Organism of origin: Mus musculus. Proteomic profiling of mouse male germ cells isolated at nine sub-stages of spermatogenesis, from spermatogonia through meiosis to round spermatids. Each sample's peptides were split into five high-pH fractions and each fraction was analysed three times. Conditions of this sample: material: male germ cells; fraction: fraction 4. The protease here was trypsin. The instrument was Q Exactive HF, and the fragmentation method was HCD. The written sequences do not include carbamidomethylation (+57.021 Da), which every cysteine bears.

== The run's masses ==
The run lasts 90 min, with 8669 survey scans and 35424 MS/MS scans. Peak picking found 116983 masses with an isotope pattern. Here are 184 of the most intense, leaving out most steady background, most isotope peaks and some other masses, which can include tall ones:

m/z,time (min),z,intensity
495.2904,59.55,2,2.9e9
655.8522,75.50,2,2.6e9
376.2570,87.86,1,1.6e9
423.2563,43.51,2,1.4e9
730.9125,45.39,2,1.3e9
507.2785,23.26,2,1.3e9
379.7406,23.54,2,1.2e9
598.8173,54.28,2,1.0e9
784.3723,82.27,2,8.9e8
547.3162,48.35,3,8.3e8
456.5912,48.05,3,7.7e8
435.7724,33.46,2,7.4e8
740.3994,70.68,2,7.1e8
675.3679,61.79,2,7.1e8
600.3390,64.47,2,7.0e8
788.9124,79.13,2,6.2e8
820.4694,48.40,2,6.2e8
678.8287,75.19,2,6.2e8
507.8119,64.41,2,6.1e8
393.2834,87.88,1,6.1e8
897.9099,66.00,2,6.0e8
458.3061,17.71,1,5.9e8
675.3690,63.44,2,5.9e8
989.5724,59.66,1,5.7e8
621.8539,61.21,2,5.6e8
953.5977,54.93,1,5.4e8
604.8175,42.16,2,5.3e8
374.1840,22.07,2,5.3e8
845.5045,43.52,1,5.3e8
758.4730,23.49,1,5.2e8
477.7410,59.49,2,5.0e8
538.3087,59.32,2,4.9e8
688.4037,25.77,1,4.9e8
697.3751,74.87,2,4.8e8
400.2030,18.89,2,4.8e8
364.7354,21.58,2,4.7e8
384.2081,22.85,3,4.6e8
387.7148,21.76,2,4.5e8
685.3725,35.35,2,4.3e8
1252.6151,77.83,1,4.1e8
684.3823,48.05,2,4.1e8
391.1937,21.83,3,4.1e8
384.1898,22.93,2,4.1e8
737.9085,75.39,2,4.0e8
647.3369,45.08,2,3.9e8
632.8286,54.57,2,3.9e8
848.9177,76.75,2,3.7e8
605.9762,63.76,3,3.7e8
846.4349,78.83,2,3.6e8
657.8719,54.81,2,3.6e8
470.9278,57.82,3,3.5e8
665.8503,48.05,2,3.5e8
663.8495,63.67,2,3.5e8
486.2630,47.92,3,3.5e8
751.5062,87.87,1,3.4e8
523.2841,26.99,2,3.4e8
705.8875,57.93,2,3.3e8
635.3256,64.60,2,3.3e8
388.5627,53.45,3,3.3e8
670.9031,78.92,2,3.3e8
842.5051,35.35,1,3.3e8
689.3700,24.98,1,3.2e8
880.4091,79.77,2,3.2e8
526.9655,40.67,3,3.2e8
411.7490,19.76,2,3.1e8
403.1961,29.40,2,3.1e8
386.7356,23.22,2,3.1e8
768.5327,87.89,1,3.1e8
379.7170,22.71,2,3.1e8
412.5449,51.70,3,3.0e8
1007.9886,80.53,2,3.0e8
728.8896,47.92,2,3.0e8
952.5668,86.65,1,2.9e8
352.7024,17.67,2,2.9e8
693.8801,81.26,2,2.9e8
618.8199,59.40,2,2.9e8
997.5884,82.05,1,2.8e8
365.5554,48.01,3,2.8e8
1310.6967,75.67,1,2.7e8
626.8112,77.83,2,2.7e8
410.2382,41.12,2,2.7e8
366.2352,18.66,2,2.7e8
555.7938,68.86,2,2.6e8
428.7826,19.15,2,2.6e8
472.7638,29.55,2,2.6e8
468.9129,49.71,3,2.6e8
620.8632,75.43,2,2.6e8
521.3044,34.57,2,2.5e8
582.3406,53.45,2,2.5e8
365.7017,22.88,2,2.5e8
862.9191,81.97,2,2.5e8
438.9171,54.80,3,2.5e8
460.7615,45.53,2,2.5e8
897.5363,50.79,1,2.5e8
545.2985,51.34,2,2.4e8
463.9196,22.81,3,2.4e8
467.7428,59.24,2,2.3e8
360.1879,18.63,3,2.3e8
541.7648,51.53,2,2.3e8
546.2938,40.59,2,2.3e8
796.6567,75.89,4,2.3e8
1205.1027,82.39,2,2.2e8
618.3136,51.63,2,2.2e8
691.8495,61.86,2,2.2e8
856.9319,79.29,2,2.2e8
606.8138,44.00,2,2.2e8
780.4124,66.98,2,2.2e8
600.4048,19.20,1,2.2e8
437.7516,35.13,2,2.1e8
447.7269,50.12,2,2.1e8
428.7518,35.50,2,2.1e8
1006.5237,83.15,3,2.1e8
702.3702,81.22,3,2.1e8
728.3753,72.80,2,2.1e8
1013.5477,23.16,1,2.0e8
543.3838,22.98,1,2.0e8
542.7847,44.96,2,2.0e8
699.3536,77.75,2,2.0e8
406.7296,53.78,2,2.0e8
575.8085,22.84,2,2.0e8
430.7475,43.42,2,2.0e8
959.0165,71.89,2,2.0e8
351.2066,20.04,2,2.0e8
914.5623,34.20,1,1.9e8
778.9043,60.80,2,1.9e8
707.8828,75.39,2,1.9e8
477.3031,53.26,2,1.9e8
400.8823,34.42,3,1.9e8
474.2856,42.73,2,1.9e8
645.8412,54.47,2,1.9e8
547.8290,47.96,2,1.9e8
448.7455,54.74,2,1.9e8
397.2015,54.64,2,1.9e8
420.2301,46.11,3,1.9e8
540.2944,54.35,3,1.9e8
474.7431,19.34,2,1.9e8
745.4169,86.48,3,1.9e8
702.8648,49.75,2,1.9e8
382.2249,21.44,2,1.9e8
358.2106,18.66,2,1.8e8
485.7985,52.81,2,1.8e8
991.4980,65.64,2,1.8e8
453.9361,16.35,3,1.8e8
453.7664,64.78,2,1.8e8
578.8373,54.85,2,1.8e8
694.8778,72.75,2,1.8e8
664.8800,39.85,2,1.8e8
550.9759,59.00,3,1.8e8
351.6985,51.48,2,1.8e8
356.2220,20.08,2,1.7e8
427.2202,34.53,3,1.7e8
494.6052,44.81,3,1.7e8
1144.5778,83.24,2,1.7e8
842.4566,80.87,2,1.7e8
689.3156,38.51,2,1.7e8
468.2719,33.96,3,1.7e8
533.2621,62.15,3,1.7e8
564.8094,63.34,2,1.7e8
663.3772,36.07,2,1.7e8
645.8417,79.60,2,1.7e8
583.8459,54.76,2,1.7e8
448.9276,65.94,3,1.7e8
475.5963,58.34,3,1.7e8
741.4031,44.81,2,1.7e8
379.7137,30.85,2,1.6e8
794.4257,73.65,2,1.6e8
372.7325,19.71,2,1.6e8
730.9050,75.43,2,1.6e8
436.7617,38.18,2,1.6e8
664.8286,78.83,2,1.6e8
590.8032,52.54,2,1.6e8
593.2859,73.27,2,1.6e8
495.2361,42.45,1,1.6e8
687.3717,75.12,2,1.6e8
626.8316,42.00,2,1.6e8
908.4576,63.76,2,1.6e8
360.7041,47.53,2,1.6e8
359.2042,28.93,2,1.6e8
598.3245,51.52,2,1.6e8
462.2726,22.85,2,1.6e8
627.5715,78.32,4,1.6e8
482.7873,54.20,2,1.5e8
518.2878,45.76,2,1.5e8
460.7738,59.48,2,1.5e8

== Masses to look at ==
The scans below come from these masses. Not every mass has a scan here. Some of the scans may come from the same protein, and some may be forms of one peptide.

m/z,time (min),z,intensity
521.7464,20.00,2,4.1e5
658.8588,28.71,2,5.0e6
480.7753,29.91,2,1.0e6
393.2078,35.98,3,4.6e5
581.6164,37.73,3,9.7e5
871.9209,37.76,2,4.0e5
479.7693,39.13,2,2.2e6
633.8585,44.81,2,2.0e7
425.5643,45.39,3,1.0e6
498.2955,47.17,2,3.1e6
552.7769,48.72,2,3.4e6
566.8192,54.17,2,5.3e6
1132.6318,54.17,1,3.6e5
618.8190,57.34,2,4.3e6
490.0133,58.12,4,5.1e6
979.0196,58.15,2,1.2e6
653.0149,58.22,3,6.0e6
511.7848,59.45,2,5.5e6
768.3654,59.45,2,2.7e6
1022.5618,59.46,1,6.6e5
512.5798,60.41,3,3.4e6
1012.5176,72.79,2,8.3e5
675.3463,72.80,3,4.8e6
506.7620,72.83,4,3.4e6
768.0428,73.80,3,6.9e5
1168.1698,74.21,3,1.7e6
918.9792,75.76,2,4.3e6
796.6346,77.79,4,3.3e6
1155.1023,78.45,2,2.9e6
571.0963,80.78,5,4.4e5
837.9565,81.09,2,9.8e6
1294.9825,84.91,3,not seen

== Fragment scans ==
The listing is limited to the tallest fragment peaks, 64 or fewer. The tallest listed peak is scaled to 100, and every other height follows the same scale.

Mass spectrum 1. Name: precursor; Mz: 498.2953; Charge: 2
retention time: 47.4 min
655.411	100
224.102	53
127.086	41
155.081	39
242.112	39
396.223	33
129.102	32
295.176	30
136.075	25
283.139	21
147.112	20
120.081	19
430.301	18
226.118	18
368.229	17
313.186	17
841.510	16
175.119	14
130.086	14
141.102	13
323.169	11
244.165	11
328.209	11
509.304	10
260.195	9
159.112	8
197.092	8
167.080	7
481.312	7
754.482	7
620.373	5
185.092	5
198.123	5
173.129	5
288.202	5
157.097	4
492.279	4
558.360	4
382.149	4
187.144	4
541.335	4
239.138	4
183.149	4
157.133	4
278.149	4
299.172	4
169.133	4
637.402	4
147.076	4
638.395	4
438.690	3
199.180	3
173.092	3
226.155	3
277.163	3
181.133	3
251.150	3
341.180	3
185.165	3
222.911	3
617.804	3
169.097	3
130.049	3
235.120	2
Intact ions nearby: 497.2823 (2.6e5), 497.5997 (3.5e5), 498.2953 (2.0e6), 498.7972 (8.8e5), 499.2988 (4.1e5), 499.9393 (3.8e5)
What each peak is: 655.411 (y6) | 224.102 (b3-H2O) | 127.086 (a2) | 155.081 (b2) | 242.112 (b3) | 396.223 (internal PQGL) | 129.102 (y1-H2O) | 283.139 (internal PQG) | 147.112 (y1) | 430.301 (y4) | 226.118 (internal PQ) | 313.186 (a4) | 841.510 (y8) | 130.086 (y1-NH3) | 323.169 (b4-H2O) | 328.209 (y6++) | 509.304 (internal PQGLL) | 260.195 (y2) | 167.080 (internal PS-H2O) | 754.482 (y7) | 185.092 (internal PS) | 198.123 (internal PQ-CO) | 157.097 (internal PS-CO) | 558.360 (y5) | 541.335 (y5-NH3) | 299.172 (internal QGL) | 341.180 (b4)
Candidate peptides:
1. GPSVPQGLLK	0.99
From: Leucine-rich repeat-containing protein 40 (Lrrc40, Q9CRC8)

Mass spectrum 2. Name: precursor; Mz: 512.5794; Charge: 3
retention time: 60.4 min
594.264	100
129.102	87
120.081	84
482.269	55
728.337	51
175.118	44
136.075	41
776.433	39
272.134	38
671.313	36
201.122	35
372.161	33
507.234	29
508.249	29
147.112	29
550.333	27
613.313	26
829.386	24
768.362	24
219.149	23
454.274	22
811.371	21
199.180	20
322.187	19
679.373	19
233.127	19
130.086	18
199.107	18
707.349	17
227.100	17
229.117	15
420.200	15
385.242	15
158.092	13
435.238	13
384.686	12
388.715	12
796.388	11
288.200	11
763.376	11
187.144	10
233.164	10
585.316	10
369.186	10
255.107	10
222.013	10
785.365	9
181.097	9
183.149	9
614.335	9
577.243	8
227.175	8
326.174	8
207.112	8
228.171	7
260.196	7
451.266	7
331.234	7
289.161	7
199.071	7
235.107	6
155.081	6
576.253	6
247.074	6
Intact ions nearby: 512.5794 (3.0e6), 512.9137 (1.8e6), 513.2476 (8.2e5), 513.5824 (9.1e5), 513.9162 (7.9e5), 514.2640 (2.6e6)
What each peak is: 594.264 (y5) | 482.269 (b4) | 728.337 (b6) | 175.118 (y1) | 272.134 (b2) | 507.234 (y4) | 613.313 (b5) | 829.386 (b7) | 768.362 (precursor++) | 454.274 (a4) | 811.371 (b7-H2O) | 233.127 (b4-NH3++) | 707.349 (y6) | 420.200 (y3) | 158.092 (y1-NH3) | 585.316 (a5) | 369.186 (b3) | 255.107 (b2-NH3) | 577.243 (y5-NH3) | 289.161 (y2) | 576.253 (y5-H2O)
Candidate peptides:
1. RDPLMDTLSSMNR	0.99
From: Putative E3 ubiquitin-protein ligase UBR7 (Ubr7, Q8BU04)

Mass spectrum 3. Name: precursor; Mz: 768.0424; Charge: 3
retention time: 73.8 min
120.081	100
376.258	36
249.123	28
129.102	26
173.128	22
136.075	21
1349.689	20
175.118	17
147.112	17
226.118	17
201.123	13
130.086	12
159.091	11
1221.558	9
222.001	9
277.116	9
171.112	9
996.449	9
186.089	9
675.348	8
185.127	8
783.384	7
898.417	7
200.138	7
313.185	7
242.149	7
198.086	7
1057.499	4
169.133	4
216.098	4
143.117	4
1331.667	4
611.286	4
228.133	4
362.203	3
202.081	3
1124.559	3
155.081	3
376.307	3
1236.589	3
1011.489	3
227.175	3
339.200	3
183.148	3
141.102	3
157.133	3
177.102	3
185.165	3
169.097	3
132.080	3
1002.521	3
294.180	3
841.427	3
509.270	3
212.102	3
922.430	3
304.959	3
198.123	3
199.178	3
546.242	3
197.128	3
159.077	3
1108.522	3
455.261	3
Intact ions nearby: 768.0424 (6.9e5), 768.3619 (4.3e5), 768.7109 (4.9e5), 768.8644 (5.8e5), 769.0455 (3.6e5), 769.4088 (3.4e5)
What each peak is: 120.081 (immonium F) | 249.123 (a2) | 129.102 (y1-H2O) | 1349.689 (y11) | 147.112 (y1) | 130.086 (y1-NH3) | 277.116 (b2) | 675.348 (y11++) | 783.384 (y6) | 898.417 (y7) | 198.086 (internal GTG-H2O) | 216.098 (internal GTG) | 1331.667 (y11-H2O) | 362.203 (y3) | 1011.489 (y8) | 339.200 (internal IPQ) | 509.270 (y4)
Candidate peptides:
1. FEGTGFSNIPQLIDHHFNTK	0.90
From: Tyrosine-protein kinase Fer (Fer, P70451)

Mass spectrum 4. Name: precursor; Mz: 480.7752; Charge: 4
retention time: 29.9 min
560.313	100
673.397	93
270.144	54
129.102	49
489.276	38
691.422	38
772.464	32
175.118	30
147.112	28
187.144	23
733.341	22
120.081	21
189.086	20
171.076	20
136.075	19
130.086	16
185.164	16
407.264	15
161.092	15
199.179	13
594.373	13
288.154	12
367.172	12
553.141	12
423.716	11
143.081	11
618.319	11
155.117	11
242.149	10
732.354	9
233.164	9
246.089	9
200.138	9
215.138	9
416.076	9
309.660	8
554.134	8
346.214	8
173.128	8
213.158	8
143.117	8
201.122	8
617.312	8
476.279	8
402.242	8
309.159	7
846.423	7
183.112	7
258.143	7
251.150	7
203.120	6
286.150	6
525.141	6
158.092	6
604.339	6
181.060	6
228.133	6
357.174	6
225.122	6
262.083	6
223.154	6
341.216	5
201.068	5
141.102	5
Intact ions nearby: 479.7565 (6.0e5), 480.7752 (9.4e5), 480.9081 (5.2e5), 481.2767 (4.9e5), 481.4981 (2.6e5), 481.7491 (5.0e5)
What each peak is: none made
Candidate peptides: unassigned

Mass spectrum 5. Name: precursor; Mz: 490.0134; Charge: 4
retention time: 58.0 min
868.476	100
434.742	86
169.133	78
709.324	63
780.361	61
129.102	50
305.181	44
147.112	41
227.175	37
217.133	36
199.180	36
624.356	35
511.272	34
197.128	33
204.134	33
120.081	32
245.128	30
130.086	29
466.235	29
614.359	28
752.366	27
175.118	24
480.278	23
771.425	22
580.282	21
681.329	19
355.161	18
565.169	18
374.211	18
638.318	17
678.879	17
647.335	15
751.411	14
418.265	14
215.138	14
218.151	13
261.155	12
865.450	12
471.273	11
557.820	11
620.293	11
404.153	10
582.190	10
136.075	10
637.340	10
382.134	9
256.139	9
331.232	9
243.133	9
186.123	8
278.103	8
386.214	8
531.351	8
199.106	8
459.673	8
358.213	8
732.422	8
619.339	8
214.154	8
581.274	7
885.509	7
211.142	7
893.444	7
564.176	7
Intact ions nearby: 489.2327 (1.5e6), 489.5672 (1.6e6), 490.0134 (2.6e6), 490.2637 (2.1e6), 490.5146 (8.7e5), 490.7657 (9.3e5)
What each peak is: 868.476 (y7) | 434.742 (y7++) | 709.324 (b6) | 780.361 (b7) | 624.356 (y5) | 511.272 (y4) | 120.081 (immonium F) | 466.235 (b4) | 752.366 (a7) | 175.118 (y1) | 771.425 (y6) | 580.282 (b5) | 681.329 (a6) | 374.211 (y3) | 865.450 (a8) | 256.139 (y4++) | 386.214 (y6++) | 358.213 (internal PFL) | 893.444 (b8)
Candidate peptides:
1. RPPDNEALPVPFLHAQR	0.99
From: GPI-anchor transamidase component PIGT (Pigt, Q8BXQ2)

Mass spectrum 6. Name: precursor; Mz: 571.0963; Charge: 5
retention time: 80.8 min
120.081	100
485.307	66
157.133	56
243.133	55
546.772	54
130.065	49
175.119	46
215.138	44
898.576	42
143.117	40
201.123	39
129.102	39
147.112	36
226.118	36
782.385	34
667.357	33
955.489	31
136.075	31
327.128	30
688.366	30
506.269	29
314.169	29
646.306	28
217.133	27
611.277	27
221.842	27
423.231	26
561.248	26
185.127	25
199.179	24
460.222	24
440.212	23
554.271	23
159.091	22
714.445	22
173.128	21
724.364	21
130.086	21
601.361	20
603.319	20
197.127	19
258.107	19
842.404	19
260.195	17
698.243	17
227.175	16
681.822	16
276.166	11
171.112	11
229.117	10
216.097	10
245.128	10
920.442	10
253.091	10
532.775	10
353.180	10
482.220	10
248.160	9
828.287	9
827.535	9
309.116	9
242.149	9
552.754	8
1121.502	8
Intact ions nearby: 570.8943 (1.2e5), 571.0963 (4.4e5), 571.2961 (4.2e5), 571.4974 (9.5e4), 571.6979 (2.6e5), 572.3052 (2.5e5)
What each peak is: 120.081 (immonium F) | 546.772 (b9++) | 175.119 (y1) | 201.123 (a2) | 782.385 (y6) | 667.357 (y5) | 955.489 (b8) | 136.075 (immonium Y) | 688.366 (b12++) | 646.306 (y11++) | 423.231 (y3) | 561.248 (y9++) | 460.222 (y7++) | 554.271 (y4) | 603.319 (b10++) | 842.404 (b7) | 681.822 (y12++) | 276.166 (y2) | 229.117 (b2) | 242.149 (internal GIA) | 1121.502 (y9)
Candidate peptides:
1. LDEHIAYLHLLGIAGISDHDLMFTR picked at isotope +1	0.99
From: DNA excision repair protein ERCC-6-like (Ercc6l, Q8BHK9)

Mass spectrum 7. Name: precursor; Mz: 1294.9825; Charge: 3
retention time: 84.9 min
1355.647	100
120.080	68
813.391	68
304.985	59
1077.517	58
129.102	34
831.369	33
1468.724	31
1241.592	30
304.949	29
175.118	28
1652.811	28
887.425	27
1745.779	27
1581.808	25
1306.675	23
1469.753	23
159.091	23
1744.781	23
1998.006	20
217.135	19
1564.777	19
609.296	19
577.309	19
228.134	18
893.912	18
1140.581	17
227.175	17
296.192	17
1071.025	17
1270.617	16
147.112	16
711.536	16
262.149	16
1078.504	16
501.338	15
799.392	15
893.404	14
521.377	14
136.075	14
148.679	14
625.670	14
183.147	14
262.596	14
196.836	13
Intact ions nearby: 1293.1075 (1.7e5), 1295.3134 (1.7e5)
What each peak is: 1355.647 (b13) | 120.080 (immonium F) | 813.391 (y8) | 831.369 (b8) | 1468.724 (y14) | 1241.592 (y12) | 175.118 (y1) | 1581.808 (y15) | 159.091 (immonium W) | 1564.777 (y15-NH3) | 893.912 (b16++ iso1) | 1140.581 (y11) | 1071.025 (b20-NH3++) | 893.404 (b16++)
Candidate peptides:
1. EAHGLHGEPGLEQPFWVSSVAALLNTDLVATGSHNAR picked at isotope +2	0.60
2. LLSEEFQAGLEAQRSSIHSFLGIQQNVWESHVSR	0.05
From: U3 small nucleolar RNA-interacting protein 2 (Rrp9, Q91WM3), if the peptide is right

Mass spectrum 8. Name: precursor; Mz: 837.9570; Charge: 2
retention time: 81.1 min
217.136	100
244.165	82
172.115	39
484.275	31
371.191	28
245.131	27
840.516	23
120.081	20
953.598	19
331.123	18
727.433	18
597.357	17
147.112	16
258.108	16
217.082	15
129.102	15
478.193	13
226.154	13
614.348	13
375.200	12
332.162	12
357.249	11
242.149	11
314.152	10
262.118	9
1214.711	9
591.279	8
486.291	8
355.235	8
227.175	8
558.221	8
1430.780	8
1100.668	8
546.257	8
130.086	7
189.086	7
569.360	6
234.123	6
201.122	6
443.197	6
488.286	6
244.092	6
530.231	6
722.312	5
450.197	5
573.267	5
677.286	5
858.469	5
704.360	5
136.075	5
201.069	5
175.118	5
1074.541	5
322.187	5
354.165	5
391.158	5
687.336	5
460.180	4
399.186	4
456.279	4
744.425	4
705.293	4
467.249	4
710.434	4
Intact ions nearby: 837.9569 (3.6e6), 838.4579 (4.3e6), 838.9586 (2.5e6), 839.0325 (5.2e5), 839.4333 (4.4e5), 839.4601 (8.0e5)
What each peak is: 217.136 (a2) | 244.165 (y2) | 484.275 (internal LLQE) | 371.191 (internal LQE) | 245.131 (b2) | 840.516 (y7) | 120.081 (immonium F) | 953.598 (y8) | 331.123 (internal SEN) | 727.433 (y6) | 147.112 (y1) | 258.108 (internal QE) | 217.082 (internal SE) | 129.102 (y1-H2O) | 478.193 (internal SENF) | 226.154 (y2-H2O) | 614.348 (y5) | 375.200 (internal NFI) | 332.162 (b3) | 357.249 (y3) | 242.149 (internal LQ) | 314.152 (b3-H2O) | 262.118 (internal NF) | 1214.711 (y10) | 486.291 (y4) | 355.235 (internal LLQ) | 227.175 (internal IL) | 558.221 (b5-NH3) | 1430.780 (y12) | 1100.668 (y9) | 130.086 (y1-NH3) | 189.086 (internal SE-CO) | 234.123 (internal NF-CO) | 201.122 (internal LS) | 443.197 (b4-H2O) | 488.286 (internal NFIL) | 244.092 (internal EN) | 722.312 (b6) | 391.158 (internal ENF) | 705.293 (b6-NH3)
Candidate peptides:
1. MLSENFILLQEIPK	0.99
From: DNA-directed RNA polymerase III subunit RPC3 (Polr3c, Q9D483)

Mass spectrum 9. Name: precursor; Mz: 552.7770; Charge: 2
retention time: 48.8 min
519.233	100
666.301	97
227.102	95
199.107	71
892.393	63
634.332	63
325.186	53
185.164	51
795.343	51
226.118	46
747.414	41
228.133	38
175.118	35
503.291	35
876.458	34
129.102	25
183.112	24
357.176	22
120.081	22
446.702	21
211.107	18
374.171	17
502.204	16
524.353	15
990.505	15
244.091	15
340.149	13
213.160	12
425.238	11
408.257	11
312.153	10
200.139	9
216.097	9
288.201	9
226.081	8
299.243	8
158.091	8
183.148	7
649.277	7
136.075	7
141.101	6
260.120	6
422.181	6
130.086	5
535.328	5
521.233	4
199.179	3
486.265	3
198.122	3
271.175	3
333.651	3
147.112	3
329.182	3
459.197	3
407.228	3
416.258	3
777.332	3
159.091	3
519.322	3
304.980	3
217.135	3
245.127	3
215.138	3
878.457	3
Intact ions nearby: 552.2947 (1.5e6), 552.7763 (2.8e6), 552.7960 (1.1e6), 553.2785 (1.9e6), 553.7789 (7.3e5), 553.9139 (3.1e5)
What each peak is: 519.233 (y4) | 666.301 (y5) | 892.393 (y7) | 185.164 (a2) | 795.343 (y6) | 175.118 (y1) | 120.081 (immonium F) | 446.702 (y7++) | 374.171 (internal PEF) | 502.204 (y4-NH3) | 213.160 (b2) | 158.091 (y1-NH3) | 649.277 (y5-NH3) | 260.120 (y4++) | 422.181 (y3) | 333.651 (y5++) | 777.332 (y6-H2O)
Candidate peptides:
1. VLPEFPSCR	0.99
From: Leucine-rich repeat-containing protein 40 (Lrrc40, Q9CRC8)
Probably co-isolated: LNELMSQIR, charge 2, m/z 552.29; its peaks: 228.133 (b2) | 288.201 (y2) | 357.176 (b3) | 416.258 (y3) | 503.291 (y4) | 634.332 (y5) | 747.414 (y6) | 876.458 (y7) | 990.505 (y8)

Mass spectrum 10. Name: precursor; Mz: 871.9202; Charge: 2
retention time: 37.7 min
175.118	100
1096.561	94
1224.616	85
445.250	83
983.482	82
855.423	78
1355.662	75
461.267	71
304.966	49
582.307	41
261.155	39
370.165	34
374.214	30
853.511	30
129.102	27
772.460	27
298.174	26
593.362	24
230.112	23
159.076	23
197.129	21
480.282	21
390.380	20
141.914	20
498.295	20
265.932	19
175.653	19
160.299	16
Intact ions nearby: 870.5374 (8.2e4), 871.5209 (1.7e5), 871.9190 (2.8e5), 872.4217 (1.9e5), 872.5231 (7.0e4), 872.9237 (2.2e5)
What each peak is: 175.118 (y1) | 1096.561 (y9) | 1224.616 (y10) | 445.250 (y4) | 983.482 (y8) | 855.423 (y7) | 1355.662 (y11) | 582.307 (y5) | 374.214 (y3) | 230.112 (internal TQ) | 159.076 (b2)
Candidate peptides:
1. SATQMQLQCLHAAQR	0.99
From: DNA excision repair protein ERCC-6-like (Ercc6l, Q8BHK9)

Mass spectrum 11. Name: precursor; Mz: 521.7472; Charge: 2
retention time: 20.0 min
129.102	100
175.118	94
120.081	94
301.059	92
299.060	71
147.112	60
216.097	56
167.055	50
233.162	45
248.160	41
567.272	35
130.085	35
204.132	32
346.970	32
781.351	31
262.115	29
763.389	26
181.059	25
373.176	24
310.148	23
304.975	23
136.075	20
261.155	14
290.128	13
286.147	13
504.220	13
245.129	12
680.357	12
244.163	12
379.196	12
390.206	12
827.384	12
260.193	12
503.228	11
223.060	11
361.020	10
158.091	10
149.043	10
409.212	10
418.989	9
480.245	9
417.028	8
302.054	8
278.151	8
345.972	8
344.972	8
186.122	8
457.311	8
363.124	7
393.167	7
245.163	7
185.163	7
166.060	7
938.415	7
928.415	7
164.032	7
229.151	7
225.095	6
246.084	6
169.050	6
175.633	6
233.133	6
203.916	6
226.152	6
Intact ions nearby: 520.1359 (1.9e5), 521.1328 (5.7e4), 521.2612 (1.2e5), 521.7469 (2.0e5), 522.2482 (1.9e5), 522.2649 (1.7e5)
What each peak is: 129.102 (y1-H2O) | 147.112 (y1) | 216.097 (b2) | 248.160 (y2) | 567.272 (y5) | 130.085 (y1-NH3) | 680.357 (y6) | 379.196 (y3) | 827.384 (y7) | 480.245 (y4) | 363.124 (b3) | 938.415 (y8-NH3)
Candidate peptides:
1. SQM(+15.99)LSTMTK	0.99
From: U3 small nucleolar RNA-associated protein 25 homolog (Utp25, Q8BTT6)

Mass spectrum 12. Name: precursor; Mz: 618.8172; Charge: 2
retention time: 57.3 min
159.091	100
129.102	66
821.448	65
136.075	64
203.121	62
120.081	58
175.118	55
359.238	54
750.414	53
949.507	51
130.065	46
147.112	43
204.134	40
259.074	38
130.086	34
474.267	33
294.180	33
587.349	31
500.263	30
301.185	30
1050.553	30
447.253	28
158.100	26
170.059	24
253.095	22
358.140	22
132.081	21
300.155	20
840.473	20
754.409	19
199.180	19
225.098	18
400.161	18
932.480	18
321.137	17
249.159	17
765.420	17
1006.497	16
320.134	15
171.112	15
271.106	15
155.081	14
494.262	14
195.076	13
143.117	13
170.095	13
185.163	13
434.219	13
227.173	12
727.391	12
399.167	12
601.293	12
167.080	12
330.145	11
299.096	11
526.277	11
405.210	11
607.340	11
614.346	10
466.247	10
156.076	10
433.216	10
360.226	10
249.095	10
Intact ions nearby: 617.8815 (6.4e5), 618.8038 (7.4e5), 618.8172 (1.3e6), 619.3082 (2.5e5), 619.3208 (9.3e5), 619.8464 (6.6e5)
What each peak is: 159.091 (immonium W) | 821.448 (y7) | 136.075 (immonium Y) | 175.118 (y1) | 359.238 (y3) | 750.414 (y6) | 949.507 (y8) | 474.267 (y4) | 294.180 (y5++) | 587.349 (y5) | 1050.553 (y9) | 300.155 (internal IDA) | 932.480 (y8-NH3) | 399.167 (b3-NH3) | 466.247 (y8-H2O++)
Candidate peptides:
1. WTQAYIDAIR	0.99
From: DnaJ homolog subfamily C member 18 (Dnajc18, Q9CZJ9)

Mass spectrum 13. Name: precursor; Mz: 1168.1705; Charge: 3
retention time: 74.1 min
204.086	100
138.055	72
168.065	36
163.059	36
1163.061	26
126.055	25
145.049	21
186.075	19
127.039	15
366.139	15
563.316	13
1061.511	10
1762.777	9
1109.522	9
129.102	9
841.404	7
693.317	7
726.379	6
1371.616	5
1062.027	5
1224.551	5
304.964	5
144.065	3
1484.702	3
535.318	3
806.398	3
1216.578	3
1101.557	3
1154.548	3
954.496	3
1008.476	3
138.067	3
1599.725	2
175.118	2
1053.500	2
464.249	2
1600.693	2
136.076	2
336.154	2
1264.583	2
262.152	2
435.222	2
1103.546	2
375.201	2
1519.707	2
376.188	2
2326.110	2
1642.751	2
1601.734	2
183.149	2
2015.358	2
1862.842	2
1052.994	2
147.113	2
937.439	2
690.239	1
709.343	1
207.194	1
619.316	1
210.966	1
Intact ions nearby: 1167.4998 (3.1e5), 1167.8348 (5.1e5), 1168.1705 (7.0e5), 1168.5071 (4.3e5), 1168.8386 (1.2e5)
What each peak is: 204.086 (ox HexNAc) | 138.055 (ox HexNAc fragment) | 168.065 (ox HexNAc-2H2O) | 1163.061 (Y1++) | 186.075 (ox HexNAc-H2O) | 366.139 (ox HexHexNAc) | 563.316 (b5) | 1061.511 (Y0++) | 841.404 (b7) | 726.379 (b6) | 144.065 (ox HexNAc fragment) | 535.318 (a5) | 1216.578 (b10) | 1101.557 (b9) | 954.496 (b8) | 175.118 (y1) | 464.249 (b4) | 136.076 (immonium Y) | 336.154 (internal TYA) | 1264.583 (y11-NH3) | 262.152 (y2) | 435.222 (internal TYAV) | 375.201 (b3-H2O) | 1519.707 (b13) | 376.188 (internal DLF)
Candidate peptides:
1. KTYAVYDLFDTAMIN(+1378.48)NSR picked at isotope +2	0.90
From: GPI-anchor transamidase component PIGT (Pigt, Q8BXQ2)

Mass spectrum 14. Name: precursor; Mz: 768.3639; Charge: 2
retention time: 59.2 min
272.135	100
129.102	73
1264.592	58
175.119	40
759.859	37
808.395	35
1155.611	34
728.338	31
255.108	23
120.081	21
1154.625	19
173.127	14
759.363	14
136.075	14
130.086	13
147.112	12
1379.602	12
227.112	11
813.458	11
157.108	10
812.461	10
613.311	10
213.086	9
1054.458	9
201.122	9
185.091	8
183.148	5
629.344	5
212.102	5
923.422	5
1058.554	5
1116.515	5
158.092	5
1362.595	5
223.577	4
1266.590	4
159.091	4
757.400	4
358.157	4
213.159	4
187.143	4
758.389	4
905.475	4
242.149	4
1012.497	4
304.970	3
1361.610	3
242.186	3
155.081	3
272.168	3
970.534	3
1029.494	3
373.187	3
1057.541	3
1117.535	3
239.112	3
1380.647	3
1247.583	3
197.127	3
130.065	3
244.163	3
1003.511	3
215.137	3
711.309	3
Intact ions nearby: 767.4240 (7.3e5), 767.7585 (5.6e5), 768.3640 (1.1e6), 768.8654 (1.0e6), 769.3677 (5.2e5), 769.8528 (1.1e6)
Same neutral mass as scan 2, in a different charge state. The peaks in common include that scan's b2, b5, b6 and y1.
What each peak is: 272.135 (b2) | 1264.592 (y11) | 175.119 (y1) | 759.859 (precursor-NH3++) | 808.395 (y7) | 728.338 (b6) | 255.108 (b2-NH3) | 173.127 (internal LS-CO) | 759.363 (precursor-H2O++) | 1379.602 (y12) | 157.108 (y1-H2O) | 613.311 (b5) | 213.086 (internal DP) | 1054.458 (y9) | 201.122 (internal LS) | 185.091 (internal DP-CO) | 923.422 (y8) | 1116.515 (b10) | 158.092 (y1-NH3) | 1362.595 (y12-NH3) | 187.143 (internal TL-CO) | 1361.610 (b12) | 1029.494 (b9) | 1247.583 (b11) | 197.127 (internal TL-H2O) | 215.137 (internal TL) | 711.309 (b6-NH3)
Candidate peptides:
1. RDPLMDTLSSMNR	0.99
From: Putative E3 ubiquitin-protein ligase UBR7 (Ubr7, Q8BU04)

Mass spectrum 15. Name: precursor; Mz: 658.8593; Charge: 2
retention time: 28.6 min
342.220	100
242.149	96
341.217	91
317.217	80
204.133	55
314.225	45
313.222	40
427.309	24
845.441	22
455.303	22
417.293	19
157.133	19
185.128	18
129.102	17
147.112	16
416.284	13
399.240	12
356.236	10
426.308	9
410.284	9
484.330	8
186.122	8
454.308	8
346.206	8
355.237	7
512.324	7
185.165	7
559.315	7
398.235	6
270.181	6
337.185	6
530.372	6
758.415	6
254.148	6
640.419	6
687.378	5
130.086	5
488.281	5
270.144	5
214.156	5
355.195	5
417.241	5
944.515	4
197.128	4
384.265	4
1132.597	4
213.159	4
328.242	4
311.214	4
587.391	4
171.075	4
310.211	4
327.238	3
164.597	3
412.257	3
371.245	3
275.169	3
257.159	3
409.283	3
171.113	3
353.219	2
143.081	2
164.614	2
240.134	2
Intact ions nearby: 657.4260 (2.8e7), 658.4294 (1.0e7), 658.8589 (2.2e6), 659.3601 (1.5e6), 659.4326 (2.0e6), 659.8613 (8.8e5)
What each peak is: 845.441 (y9) | 157.133 (a2) | 185.128 (b2) | 129.102 (y1-H2O) | 147.112 (y1) | 346.206 (y3) | 559.315 (b6) | 758.415 (b8) | 254.148 (b3-H2O) | 687.378 (y7) | 130.086 (y1-NH3) | 488.281 (y5) | 355.195 (b4-H2O) | 417.241 (y4) | 944.515 (y10) | 1132.597 (y12) | 275.169 (y2) | 257.159 (y2-H2O)
Candidate peptides:
1. ALSTVSAQAAAAQK	0.90
From: TATA-box binding protein associated factor 4 (Taf4, E9QAP7)

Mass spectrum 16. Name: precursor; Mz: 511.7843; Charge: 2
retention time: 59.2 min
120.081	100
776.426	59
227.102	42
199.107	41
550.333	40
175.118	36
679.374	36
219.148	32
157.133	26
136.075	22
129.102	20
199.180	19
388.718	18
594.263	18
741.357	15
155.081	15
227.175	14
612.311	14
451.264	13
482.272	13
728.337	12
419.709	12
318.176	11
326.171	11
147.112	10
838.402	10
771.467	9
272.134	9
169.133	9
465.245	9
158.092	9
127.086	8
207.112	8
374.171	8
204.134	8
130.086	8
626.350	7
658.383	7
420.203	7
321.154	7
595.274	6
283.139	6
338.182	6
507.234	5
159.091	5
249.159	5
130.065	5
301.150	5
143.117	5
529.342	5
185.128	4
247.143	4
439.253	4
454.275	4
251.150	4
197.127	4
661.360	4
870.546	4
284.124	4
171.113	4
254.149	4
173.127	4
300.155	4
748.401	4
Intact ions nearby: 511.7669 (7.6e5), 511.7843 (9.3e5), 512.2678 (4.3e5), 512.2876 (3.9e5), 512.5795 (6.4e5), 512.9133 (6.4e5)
What each peak is: 120.081 (immonium F) | 776.426 (y6) | 227.102 (internal PE) | 199.107 (internal PE-CO) | 550.333 (y4) | 175.118 (y1) | 679.374 (y5) | 219.148 (a2) | 136.075 (immonium Y) | 388.718 (y6++) | 451.264 (y3) | 326.171 (internal PEV) | 158.092 (y1-NH3) | 374.171 (internal FPE) | 321.154 (y2-NH3) | 338.182 (y2) | 247.143 (b2) | 439.253 (internal PEVL) | 661.360 (y5-H2O)
Candidate peptides:
1. VFPEVLYR	0.99
From: Leucine-rich repeat-containing protein 40 (Lrrc40, Q9CRC8)

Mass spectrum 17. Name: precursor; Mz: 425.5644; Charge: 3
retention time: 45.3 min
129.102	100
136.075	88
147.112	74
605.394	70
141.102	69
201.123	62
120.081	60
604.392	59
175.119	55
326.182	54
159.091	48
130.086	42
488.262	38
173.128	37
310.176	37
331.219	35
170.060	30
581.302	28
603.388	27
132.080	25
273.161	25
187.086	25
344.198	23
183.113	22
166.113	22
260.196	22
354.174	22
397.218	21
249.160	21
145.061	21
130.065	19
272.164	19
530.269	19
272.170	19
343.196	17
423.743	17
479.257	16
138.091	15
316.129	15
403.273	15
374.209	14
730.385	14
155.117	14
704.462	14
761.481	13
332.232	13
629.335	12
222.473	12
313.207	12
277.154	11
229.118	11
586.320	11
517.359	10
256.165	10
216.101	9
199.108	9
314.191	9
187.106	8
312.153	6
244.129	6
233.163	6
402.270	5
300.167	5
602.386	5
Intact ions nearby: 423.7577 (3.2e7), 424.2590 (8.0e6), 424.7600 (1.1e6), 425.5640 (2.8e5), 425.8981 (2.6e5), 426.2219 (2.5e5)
What each peak is: 175.119 (y1) | 159.091 (immonium W) | 488.262 (y8++) | 331.219 (y2) | 581.302 (y9++) | 166.113 (y2++) | 530.269 (y4-NH3) | 423.743 (y7++) | 479.257 (y8-H2O++) | 374.209 (y6++) | 730.385 (y6-NH3) | 629.335 (b5) | 313.207 (y2-H2O) | 314.191 (y2-NH3) | 300.167 (b2)
Candidate peptides:
1. LWEVTVTDRR	0.99
From: NF-kappa-B inhibitor-interacting Ras-like protein 1 (Nkiras1, Q8CEC5)

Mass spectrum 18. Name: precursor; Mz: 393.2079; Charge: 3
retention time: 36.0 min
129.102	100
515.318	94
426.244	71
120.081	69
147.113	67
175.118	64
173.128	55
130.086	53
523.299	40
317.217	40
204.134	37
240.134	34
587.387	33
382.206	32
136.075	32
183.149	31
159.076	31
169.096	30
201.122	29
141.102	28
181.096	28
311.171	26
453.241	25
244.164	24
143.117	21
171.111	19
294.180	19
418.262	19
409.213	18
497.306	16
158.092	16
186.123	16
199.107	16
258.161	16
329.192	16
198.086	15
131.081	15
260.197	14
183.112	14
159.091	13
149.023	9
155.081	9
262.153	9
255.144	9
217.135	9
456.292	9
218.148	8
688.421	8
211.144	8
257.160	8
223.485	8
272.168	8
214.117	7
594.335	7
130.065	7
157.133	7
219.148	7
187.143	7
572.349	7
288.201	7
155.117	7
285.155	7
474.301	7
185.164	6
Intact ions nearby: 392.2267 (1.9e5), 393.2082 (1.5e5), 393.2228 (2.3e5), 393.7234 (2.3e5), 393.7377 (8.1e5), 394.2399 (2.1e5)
What each peak is: 426.244 (y4) | 175.118 (y1) | 523.299 (y5) | 240.134 (b3) | 382.206 (b5) | 169.096 (b2) | 141.102 (a2) | 311.171 (b4) | 453.241 (b6) | 409.213 (y4-NH3) | 158.092 (y1-NH3) | 329.192 (y3) | 262.153 (y5++) | 255.144 (y2-NH3) | 272.168 (y2) | 214.117 (internal AAA) | 594.335 (y6) | 285.155 (internal AAAA)
Candidate peptides:
1. PAAAAAMAPPGPR	0.99
From: Dihydrolipoyllysine-residue acetyltransferase component of pyruvate dehydrogenase complex, mitochondrial (Dlat, Q8BMF4)

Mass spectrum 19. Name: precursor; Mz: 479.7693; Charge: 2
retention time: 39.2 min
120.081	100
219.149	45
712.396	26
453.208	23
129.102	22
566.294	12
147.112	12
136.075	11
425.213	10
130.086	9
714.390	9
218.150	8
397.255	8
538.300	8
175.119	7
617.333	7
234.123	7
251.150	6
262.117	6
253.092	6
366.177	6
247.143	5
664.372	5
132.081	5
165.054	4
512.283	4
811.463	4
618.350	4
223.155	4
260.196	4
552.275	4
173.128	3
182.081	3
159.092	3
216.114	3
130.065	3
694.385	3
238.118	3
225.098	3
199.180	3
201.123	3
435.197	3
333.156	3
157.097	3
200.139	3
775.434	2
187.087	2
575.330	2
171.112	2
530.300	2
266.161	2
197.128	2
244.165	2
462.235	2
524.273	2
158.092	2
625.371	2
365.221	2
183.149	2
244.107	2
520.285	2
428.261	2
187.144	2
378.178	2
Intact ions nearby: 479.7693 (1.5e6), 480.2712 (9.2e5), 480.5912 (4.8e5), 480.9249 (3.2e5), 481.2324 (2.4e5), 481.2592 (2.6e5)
What each peak is: 120.081 (immonium F) | 219.149 (a2) | 712.396 (y6) | 453.208 (internal SLDH) | 129.102 (y1-H2O) | 147.112 (y1) | 130.086 (y1-NH3) | 397.255 (y3) | 251.150 (internal HI) | 253.092 (internal DH) | 366.177 (internal LDH) | 247.143 (b2) | 512.283 (y4) | 811.463 (y7) | 223.155 (internal HI-CO) | 260.196 (y2) | 173.128 (internal SL-CO) | 694.385 (y6-H2O) | 225.098 (internal DH-CO) | 201.123 (internal SL) | 625.371 (y5)
Candidate peptides:
1. FVSLDHIK	0.99
From: DNA excision repair protein ERCC-6-like (Ercc6l, Q8BHK9)

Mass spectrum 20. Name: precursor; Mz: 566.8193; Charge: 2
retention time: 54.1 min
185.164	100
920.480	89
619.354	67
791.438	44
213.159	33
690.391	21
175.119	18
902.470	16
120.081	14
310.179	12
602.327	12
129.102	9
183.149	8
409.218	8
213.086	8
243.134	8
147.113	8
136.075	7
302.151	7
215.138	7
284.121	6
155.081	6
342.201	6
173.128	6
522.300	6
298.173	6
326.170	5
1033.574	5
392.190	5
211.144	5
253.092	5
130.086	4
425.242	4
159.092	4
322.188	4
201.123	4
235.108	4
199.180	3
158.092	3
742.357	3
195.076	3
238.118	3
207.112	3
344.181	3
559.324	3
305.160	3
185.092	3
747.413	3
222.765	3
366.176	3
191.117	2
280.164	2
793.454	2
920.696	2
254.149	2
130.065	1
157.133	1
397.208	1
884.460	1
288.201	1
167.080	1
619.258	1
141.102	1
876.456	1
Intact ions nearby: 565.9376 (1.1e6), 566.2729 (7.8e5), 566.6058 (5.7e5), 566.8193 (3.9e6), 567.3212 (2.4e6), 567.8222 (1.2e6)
What each peak is: 185.164 (a2) | 920.480 (y8) | 619.354 (y5) | 791.438 (y7) | 213.159 (b2) | 690.391 (y6) | 175.119 (y1) | 902.470 (y8-H2O) | 120.081 (immonium F) | 310.179 (y5++) | 602.327 (y5-NH3) | 183.149 (internal PL-CO) | 409.218 (y3) | 243.134 (internal IE) | 215.138 (internal IE-CO) | 342.201 (b3) | 173.128 (internal LS-CO) | 522.300 (y4) | 298.173 (internal PLS) | 326.170 (internal IET-H2O) | 1033.574 (y9) | 392.190 (y3-NH3) | 211.144 (internal PL) | 425.242 (b4-H2O) | 322.188 (y2) | 201.123 (internal LS) | 235.108 (internal SF) | 158.092 (y1-NH3) | 207.112 (internal SF-CO) | 344.181 (internal IET) | 305.160 (y2-NH3) | 280.164 (internal PLS-H2O)
Candidate peptides:
1. VIETAPLSFR	0.99
From: Centromere protein P (Cenpp, Q9CZ92)

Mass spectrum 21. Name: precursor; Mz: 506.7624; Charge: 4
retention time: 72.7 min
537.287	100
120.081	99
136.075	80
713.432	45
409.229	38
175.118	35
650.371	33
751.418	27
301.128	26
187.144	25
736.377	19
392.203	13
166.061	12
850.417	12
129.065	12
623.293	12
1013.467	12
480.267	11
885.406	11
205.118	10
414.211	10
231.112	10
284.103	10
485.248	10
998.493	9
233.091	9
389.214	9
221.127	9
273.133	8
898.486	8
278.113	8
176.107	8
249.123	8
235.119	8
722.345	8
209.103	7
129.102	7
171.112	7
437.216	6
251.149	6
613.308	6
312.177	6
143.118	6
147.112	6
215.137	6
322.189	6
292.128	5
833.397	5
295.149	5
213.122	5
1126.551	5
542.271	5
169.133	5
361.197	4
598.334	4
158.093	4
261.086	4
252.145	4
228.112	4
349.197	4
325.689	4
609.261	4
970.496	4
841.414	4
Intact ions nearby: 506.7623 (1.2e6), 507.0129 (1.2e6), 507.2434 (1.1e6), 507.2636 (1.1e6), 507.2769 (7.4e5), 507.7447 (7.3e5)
What each peak is: 537.287 (y5) | 120.081 (immonium F) | 136.075 (immonium Y) | 409.229 (y3) | 175.118 (y1) | 650.371 (y6) | 751.418 (y7) | 187.144 (internal TL-CO) | 392.203 (y3-NH3) | 129.065 (b2) | 1013.467 (b10) | 480.267 (y4) | 205.118 (y3++) | 414.211 (internal YIH) | 231.112 (internal FT-H2O) | 485.248 (internal AYIH) | 221.127 (internal FT-CO) | 898.486 (y8) | 249.123 (internal FT) | 235.119 (internal PH) | 209.103 (internal HA) | 171.112 (internal GL) | 437.216 (internal HALD) | 251.149 (internal IH) | 613.308 (b6) | 312.177 (y2) | 143.118 (internal GL-CO) | 215.137 (internal TL) | 322.189 (internal IHA) | 292.128 (b3) | 295.149 (y2-NH3) | 1126.551 (b11) | 542.271 (b5) | 158.093 (y1-NH3) | 325.689 (y6++) | 841.414 (b8)
Candidate peptides:
1. GAYIHALDN(+0.98)GLFTLGAPHR	0.95
From: Protein FRG1 (Frg1, P97376)

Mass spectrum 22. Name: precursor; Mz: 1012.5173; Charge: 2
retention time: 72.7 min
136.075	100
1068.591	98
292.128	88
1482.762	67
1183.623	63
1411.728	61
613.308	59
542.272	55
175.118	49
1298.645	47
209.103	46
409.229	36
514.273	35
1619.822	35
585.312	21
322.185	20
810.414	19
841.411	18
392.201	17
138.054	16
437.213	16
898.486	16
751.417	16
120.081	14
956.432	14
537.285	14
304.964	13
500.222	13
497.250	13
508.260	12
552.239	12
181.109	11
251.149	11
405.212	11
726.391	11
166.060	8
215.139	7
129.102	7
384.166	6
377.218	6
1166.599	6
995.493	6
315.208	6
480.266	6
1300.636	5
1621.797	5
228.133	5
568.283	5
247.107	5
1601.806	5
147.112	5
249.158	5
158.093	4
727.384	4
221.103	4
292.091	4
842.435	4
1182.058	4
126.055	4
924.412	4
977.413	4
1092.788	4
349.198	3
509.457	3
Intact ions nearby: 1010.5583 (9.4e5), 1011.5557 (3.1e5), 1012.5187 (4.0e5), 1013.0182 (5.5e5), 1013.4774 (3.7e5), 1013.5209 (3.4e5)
Same neutral mass as scan 21, in a different charge state and at about the same time. Recurring here: scan 21's b6, b8, y1, y3, y4, y5, y7 and y8.
What each peak is: 136.075 (immonium Y) | 1068.591 (y10) | 292.128 (b3) | 1482.762 (y14) | 1183.623 (y11) | 1411.728 (y13) | 613.308 (b6) | 542.272 (b5) | 175.118 (y1) | 1298.645 (y12) | 209.103 (internal HA) | 409.229 (y3) | 514.273 (a5) | 1619.822 (y15) | 585.312 (a6) | 322.185 (internal IHA) | 810.414 (y15++) | 841.411 (b8) | 392.201 (y3-NH3) | 437.213 (internal HALD) | 898.486 (y8) | 751.417 (y7) | 120.081 (immonium F) | 537.285 (y5) | 181.109 (internal HA-CO) | 251.149 (internal IH) | 405.212 (b4) | 726.391 (b7) | 215.139 (internal TL) | 377.218 (a4) | 1166.599 (y11-NH3) | 480.266 (y4) | 1601.806 (y15-H2O) | 158.093 (y1-NH3)
Candidate peptides:
1. GAYIHALDN(+0.98)GLFTLGAPHR	0.99
From: Protein FRG1 (Frg1, P97376)

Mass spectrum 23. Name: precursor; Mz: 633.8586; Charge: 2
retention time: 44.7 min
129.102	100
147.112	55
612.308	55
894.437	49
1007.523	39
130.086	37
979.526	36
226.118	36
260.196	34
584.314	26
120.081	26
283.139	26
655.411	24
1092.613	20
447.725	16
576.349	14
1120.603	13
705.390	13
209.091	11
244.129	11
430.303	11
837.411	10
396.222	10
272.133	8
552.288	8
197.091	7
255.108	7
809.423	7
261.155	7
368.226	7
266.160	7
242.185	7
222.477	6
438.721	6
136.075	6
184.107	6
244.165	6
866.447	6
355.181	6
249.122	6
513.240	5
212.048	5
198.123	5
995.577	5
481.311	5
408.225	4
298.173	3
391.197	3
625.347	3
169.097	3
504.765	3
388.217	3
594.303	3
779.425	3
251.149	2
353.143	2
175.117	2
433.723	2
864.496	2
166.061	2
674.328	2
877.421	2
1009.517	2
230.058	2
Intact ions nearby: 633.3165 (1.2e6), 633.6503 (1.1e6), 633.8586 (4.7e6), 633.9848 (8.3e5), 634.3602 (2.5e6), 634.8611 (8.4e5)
Against scan 1, this peptide measures about 271.13 Da heavier. Shared peaks include scan 1's y1, y2, y4 and y6. Shifted by that mass: scan 1's b3 to 513.240 (b5 here), b4 to 612.308 (b6 here).
What each peak is: 129.102 (y1-H2O) | 147.112 (y1) | 612.308 (b6) | 894.437 (b9) | 1007.523 (b10) | 130.086 (y1-NH3) | 979.526 (a10) | 226.118 (internal PQ) | 260.196 (y2) | 584.314 (a6) | 283.139 (internal PQG) | 655.411 (y6) | 1092.613 (a11) | 447.725 (b9++) | 576.349 (y11++) | 1120.603 (b11) | 430.303 (y4) | 837.411 (b8) | 396.222 (internal PQGL) | 272.133 (b2) | 552.288 (b11-NH3++) | 255.108 (b2-NH3) | 809.423 (a8) | 242.185 (y2-H2O) | 438.721 (b9-H2O++) | 866.447 (a9) | 355.181 (b7++) | 513.240 (b5) | 198.123 (internal PQ-CO) | 995.577 (y10) | 625.347 (precursor-NH3++) | 594.303 (b6-H2O) | 877.421 (b9-NH3)
Candidate peptides:
1. DRGPSVPQGLLK	0.99
From: Leucine-rich repeat-containing protein 40 (Lrrc40, Q9CRC8)

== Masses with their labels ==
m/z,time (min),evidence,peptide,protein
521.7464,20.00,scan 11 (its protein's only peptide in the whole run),SQM(+15.99)LSTMTK,Utp25 (rests on one peptide)
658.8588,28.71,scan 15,ALSTVSAQAAAAQK,Taf4
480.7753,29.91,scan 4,no label,-
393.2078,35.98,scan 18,PAAAAAMAPPGPR,Dlat
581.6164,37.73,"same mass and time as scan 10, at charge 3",SATQMQLQCLHAAQR,Ercc6l
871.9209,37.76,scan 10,SATQMQLQCLHAAQR,Ercc6l
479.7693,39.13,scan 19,FVSLDHIK,Ercc6l
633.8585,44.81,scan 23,DRGPSVPQGLLK,Lrrc40
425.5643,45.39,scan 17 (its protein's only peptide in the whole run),LWEVTVTDRR,Nkiras1 (rests on one peptide)
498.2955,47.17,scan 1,GPSVPQGLLK,Lrrc40
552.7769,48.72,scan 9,VLPEFPSCR,Lrrc40
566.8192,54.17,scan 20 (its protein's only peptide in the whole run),VIETAPLSFR,Cenpp (rests on one peptide)
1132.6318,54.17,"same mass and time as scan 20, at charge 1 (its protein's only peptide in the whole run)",VIETAPLSFR,Cenpp (rests on one peptide)
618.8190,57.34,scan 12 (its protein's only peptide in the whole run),WTQAYIDAIR,Dnajc18 (rests on one peptide)
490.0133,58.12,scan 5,RPPDNEALPVPFLHAQR,Pigt
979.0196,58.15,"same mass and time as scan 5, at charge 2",RPPDNEALPVPFLHAQR,Pigt
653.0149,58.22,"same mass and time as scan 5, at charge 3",RPPDNEALPVPFLHAQR,Pigt
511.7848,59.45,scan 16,VFPEVLYR,Lrrc40
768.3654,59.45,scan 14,RDPLMDTLSSMNR,Ubr7
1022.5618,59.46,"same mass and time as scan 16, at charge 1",VFPEVLYR,Lrrc40
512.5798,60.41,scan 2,RDPLMDTLSSMNR,Ubr7
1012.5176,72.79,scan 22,GAYIHALDN(+0.98)GLFTLGAPHR,Frg1
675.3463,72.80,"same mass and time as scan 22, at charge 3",GAYIHALDN(+0.98)GLFTLGAPHR,Frg1
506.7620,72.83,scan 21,GAYIHALDN(+0.98)GLFTLGAPHR,Frg1
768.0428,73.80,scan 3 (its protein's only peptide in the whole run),FEGTGFSNIPQLIDHHFNTK,Fer (rests on one peptide)
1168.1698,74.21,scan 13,KTYAVYDLFDTAMIN(+1378.48)NSR picked at isotope +2,Pigt
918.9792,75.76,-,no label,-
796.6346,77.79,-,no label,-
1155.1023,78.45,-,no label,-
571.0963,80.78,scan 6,LDEHIAYLHLLGIAGISDHDLMFTR picked at isotope +1,Ercc6l
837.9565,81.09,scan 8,MLSENFILLQEIPK,Polr3c
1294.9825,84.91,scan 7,EAHGLHGEPGLEQPFWVSSVAALLNTDLVATGSHNAR picked at isotope +2 (uncertain),"Rrp9, if the peptide is right"

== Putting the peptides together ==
- Scans 1, 9, 16 and 23: 4 peptides of Leucine-rich repeat-containing protein 40 (Lrrc40, Q9CRC8). These scans cover residues 22-33, 257-265 and 509-516 of its 602 residues.
- Scans 5 and 13: 2 peptides of GPI-anchor transamidase component PIGT (Pigt, Q8BXQ2). These scans cover residues 317-334 and 344-360 of its 582 residues.
- Scans 6, 10 and 19: 3 peptides of DNA excision repair protein ERCC-6-like (Ercc6l, Q8BHK9). These scans cover residues 385-392, 639-653 and 659-683 of its 1240 residues.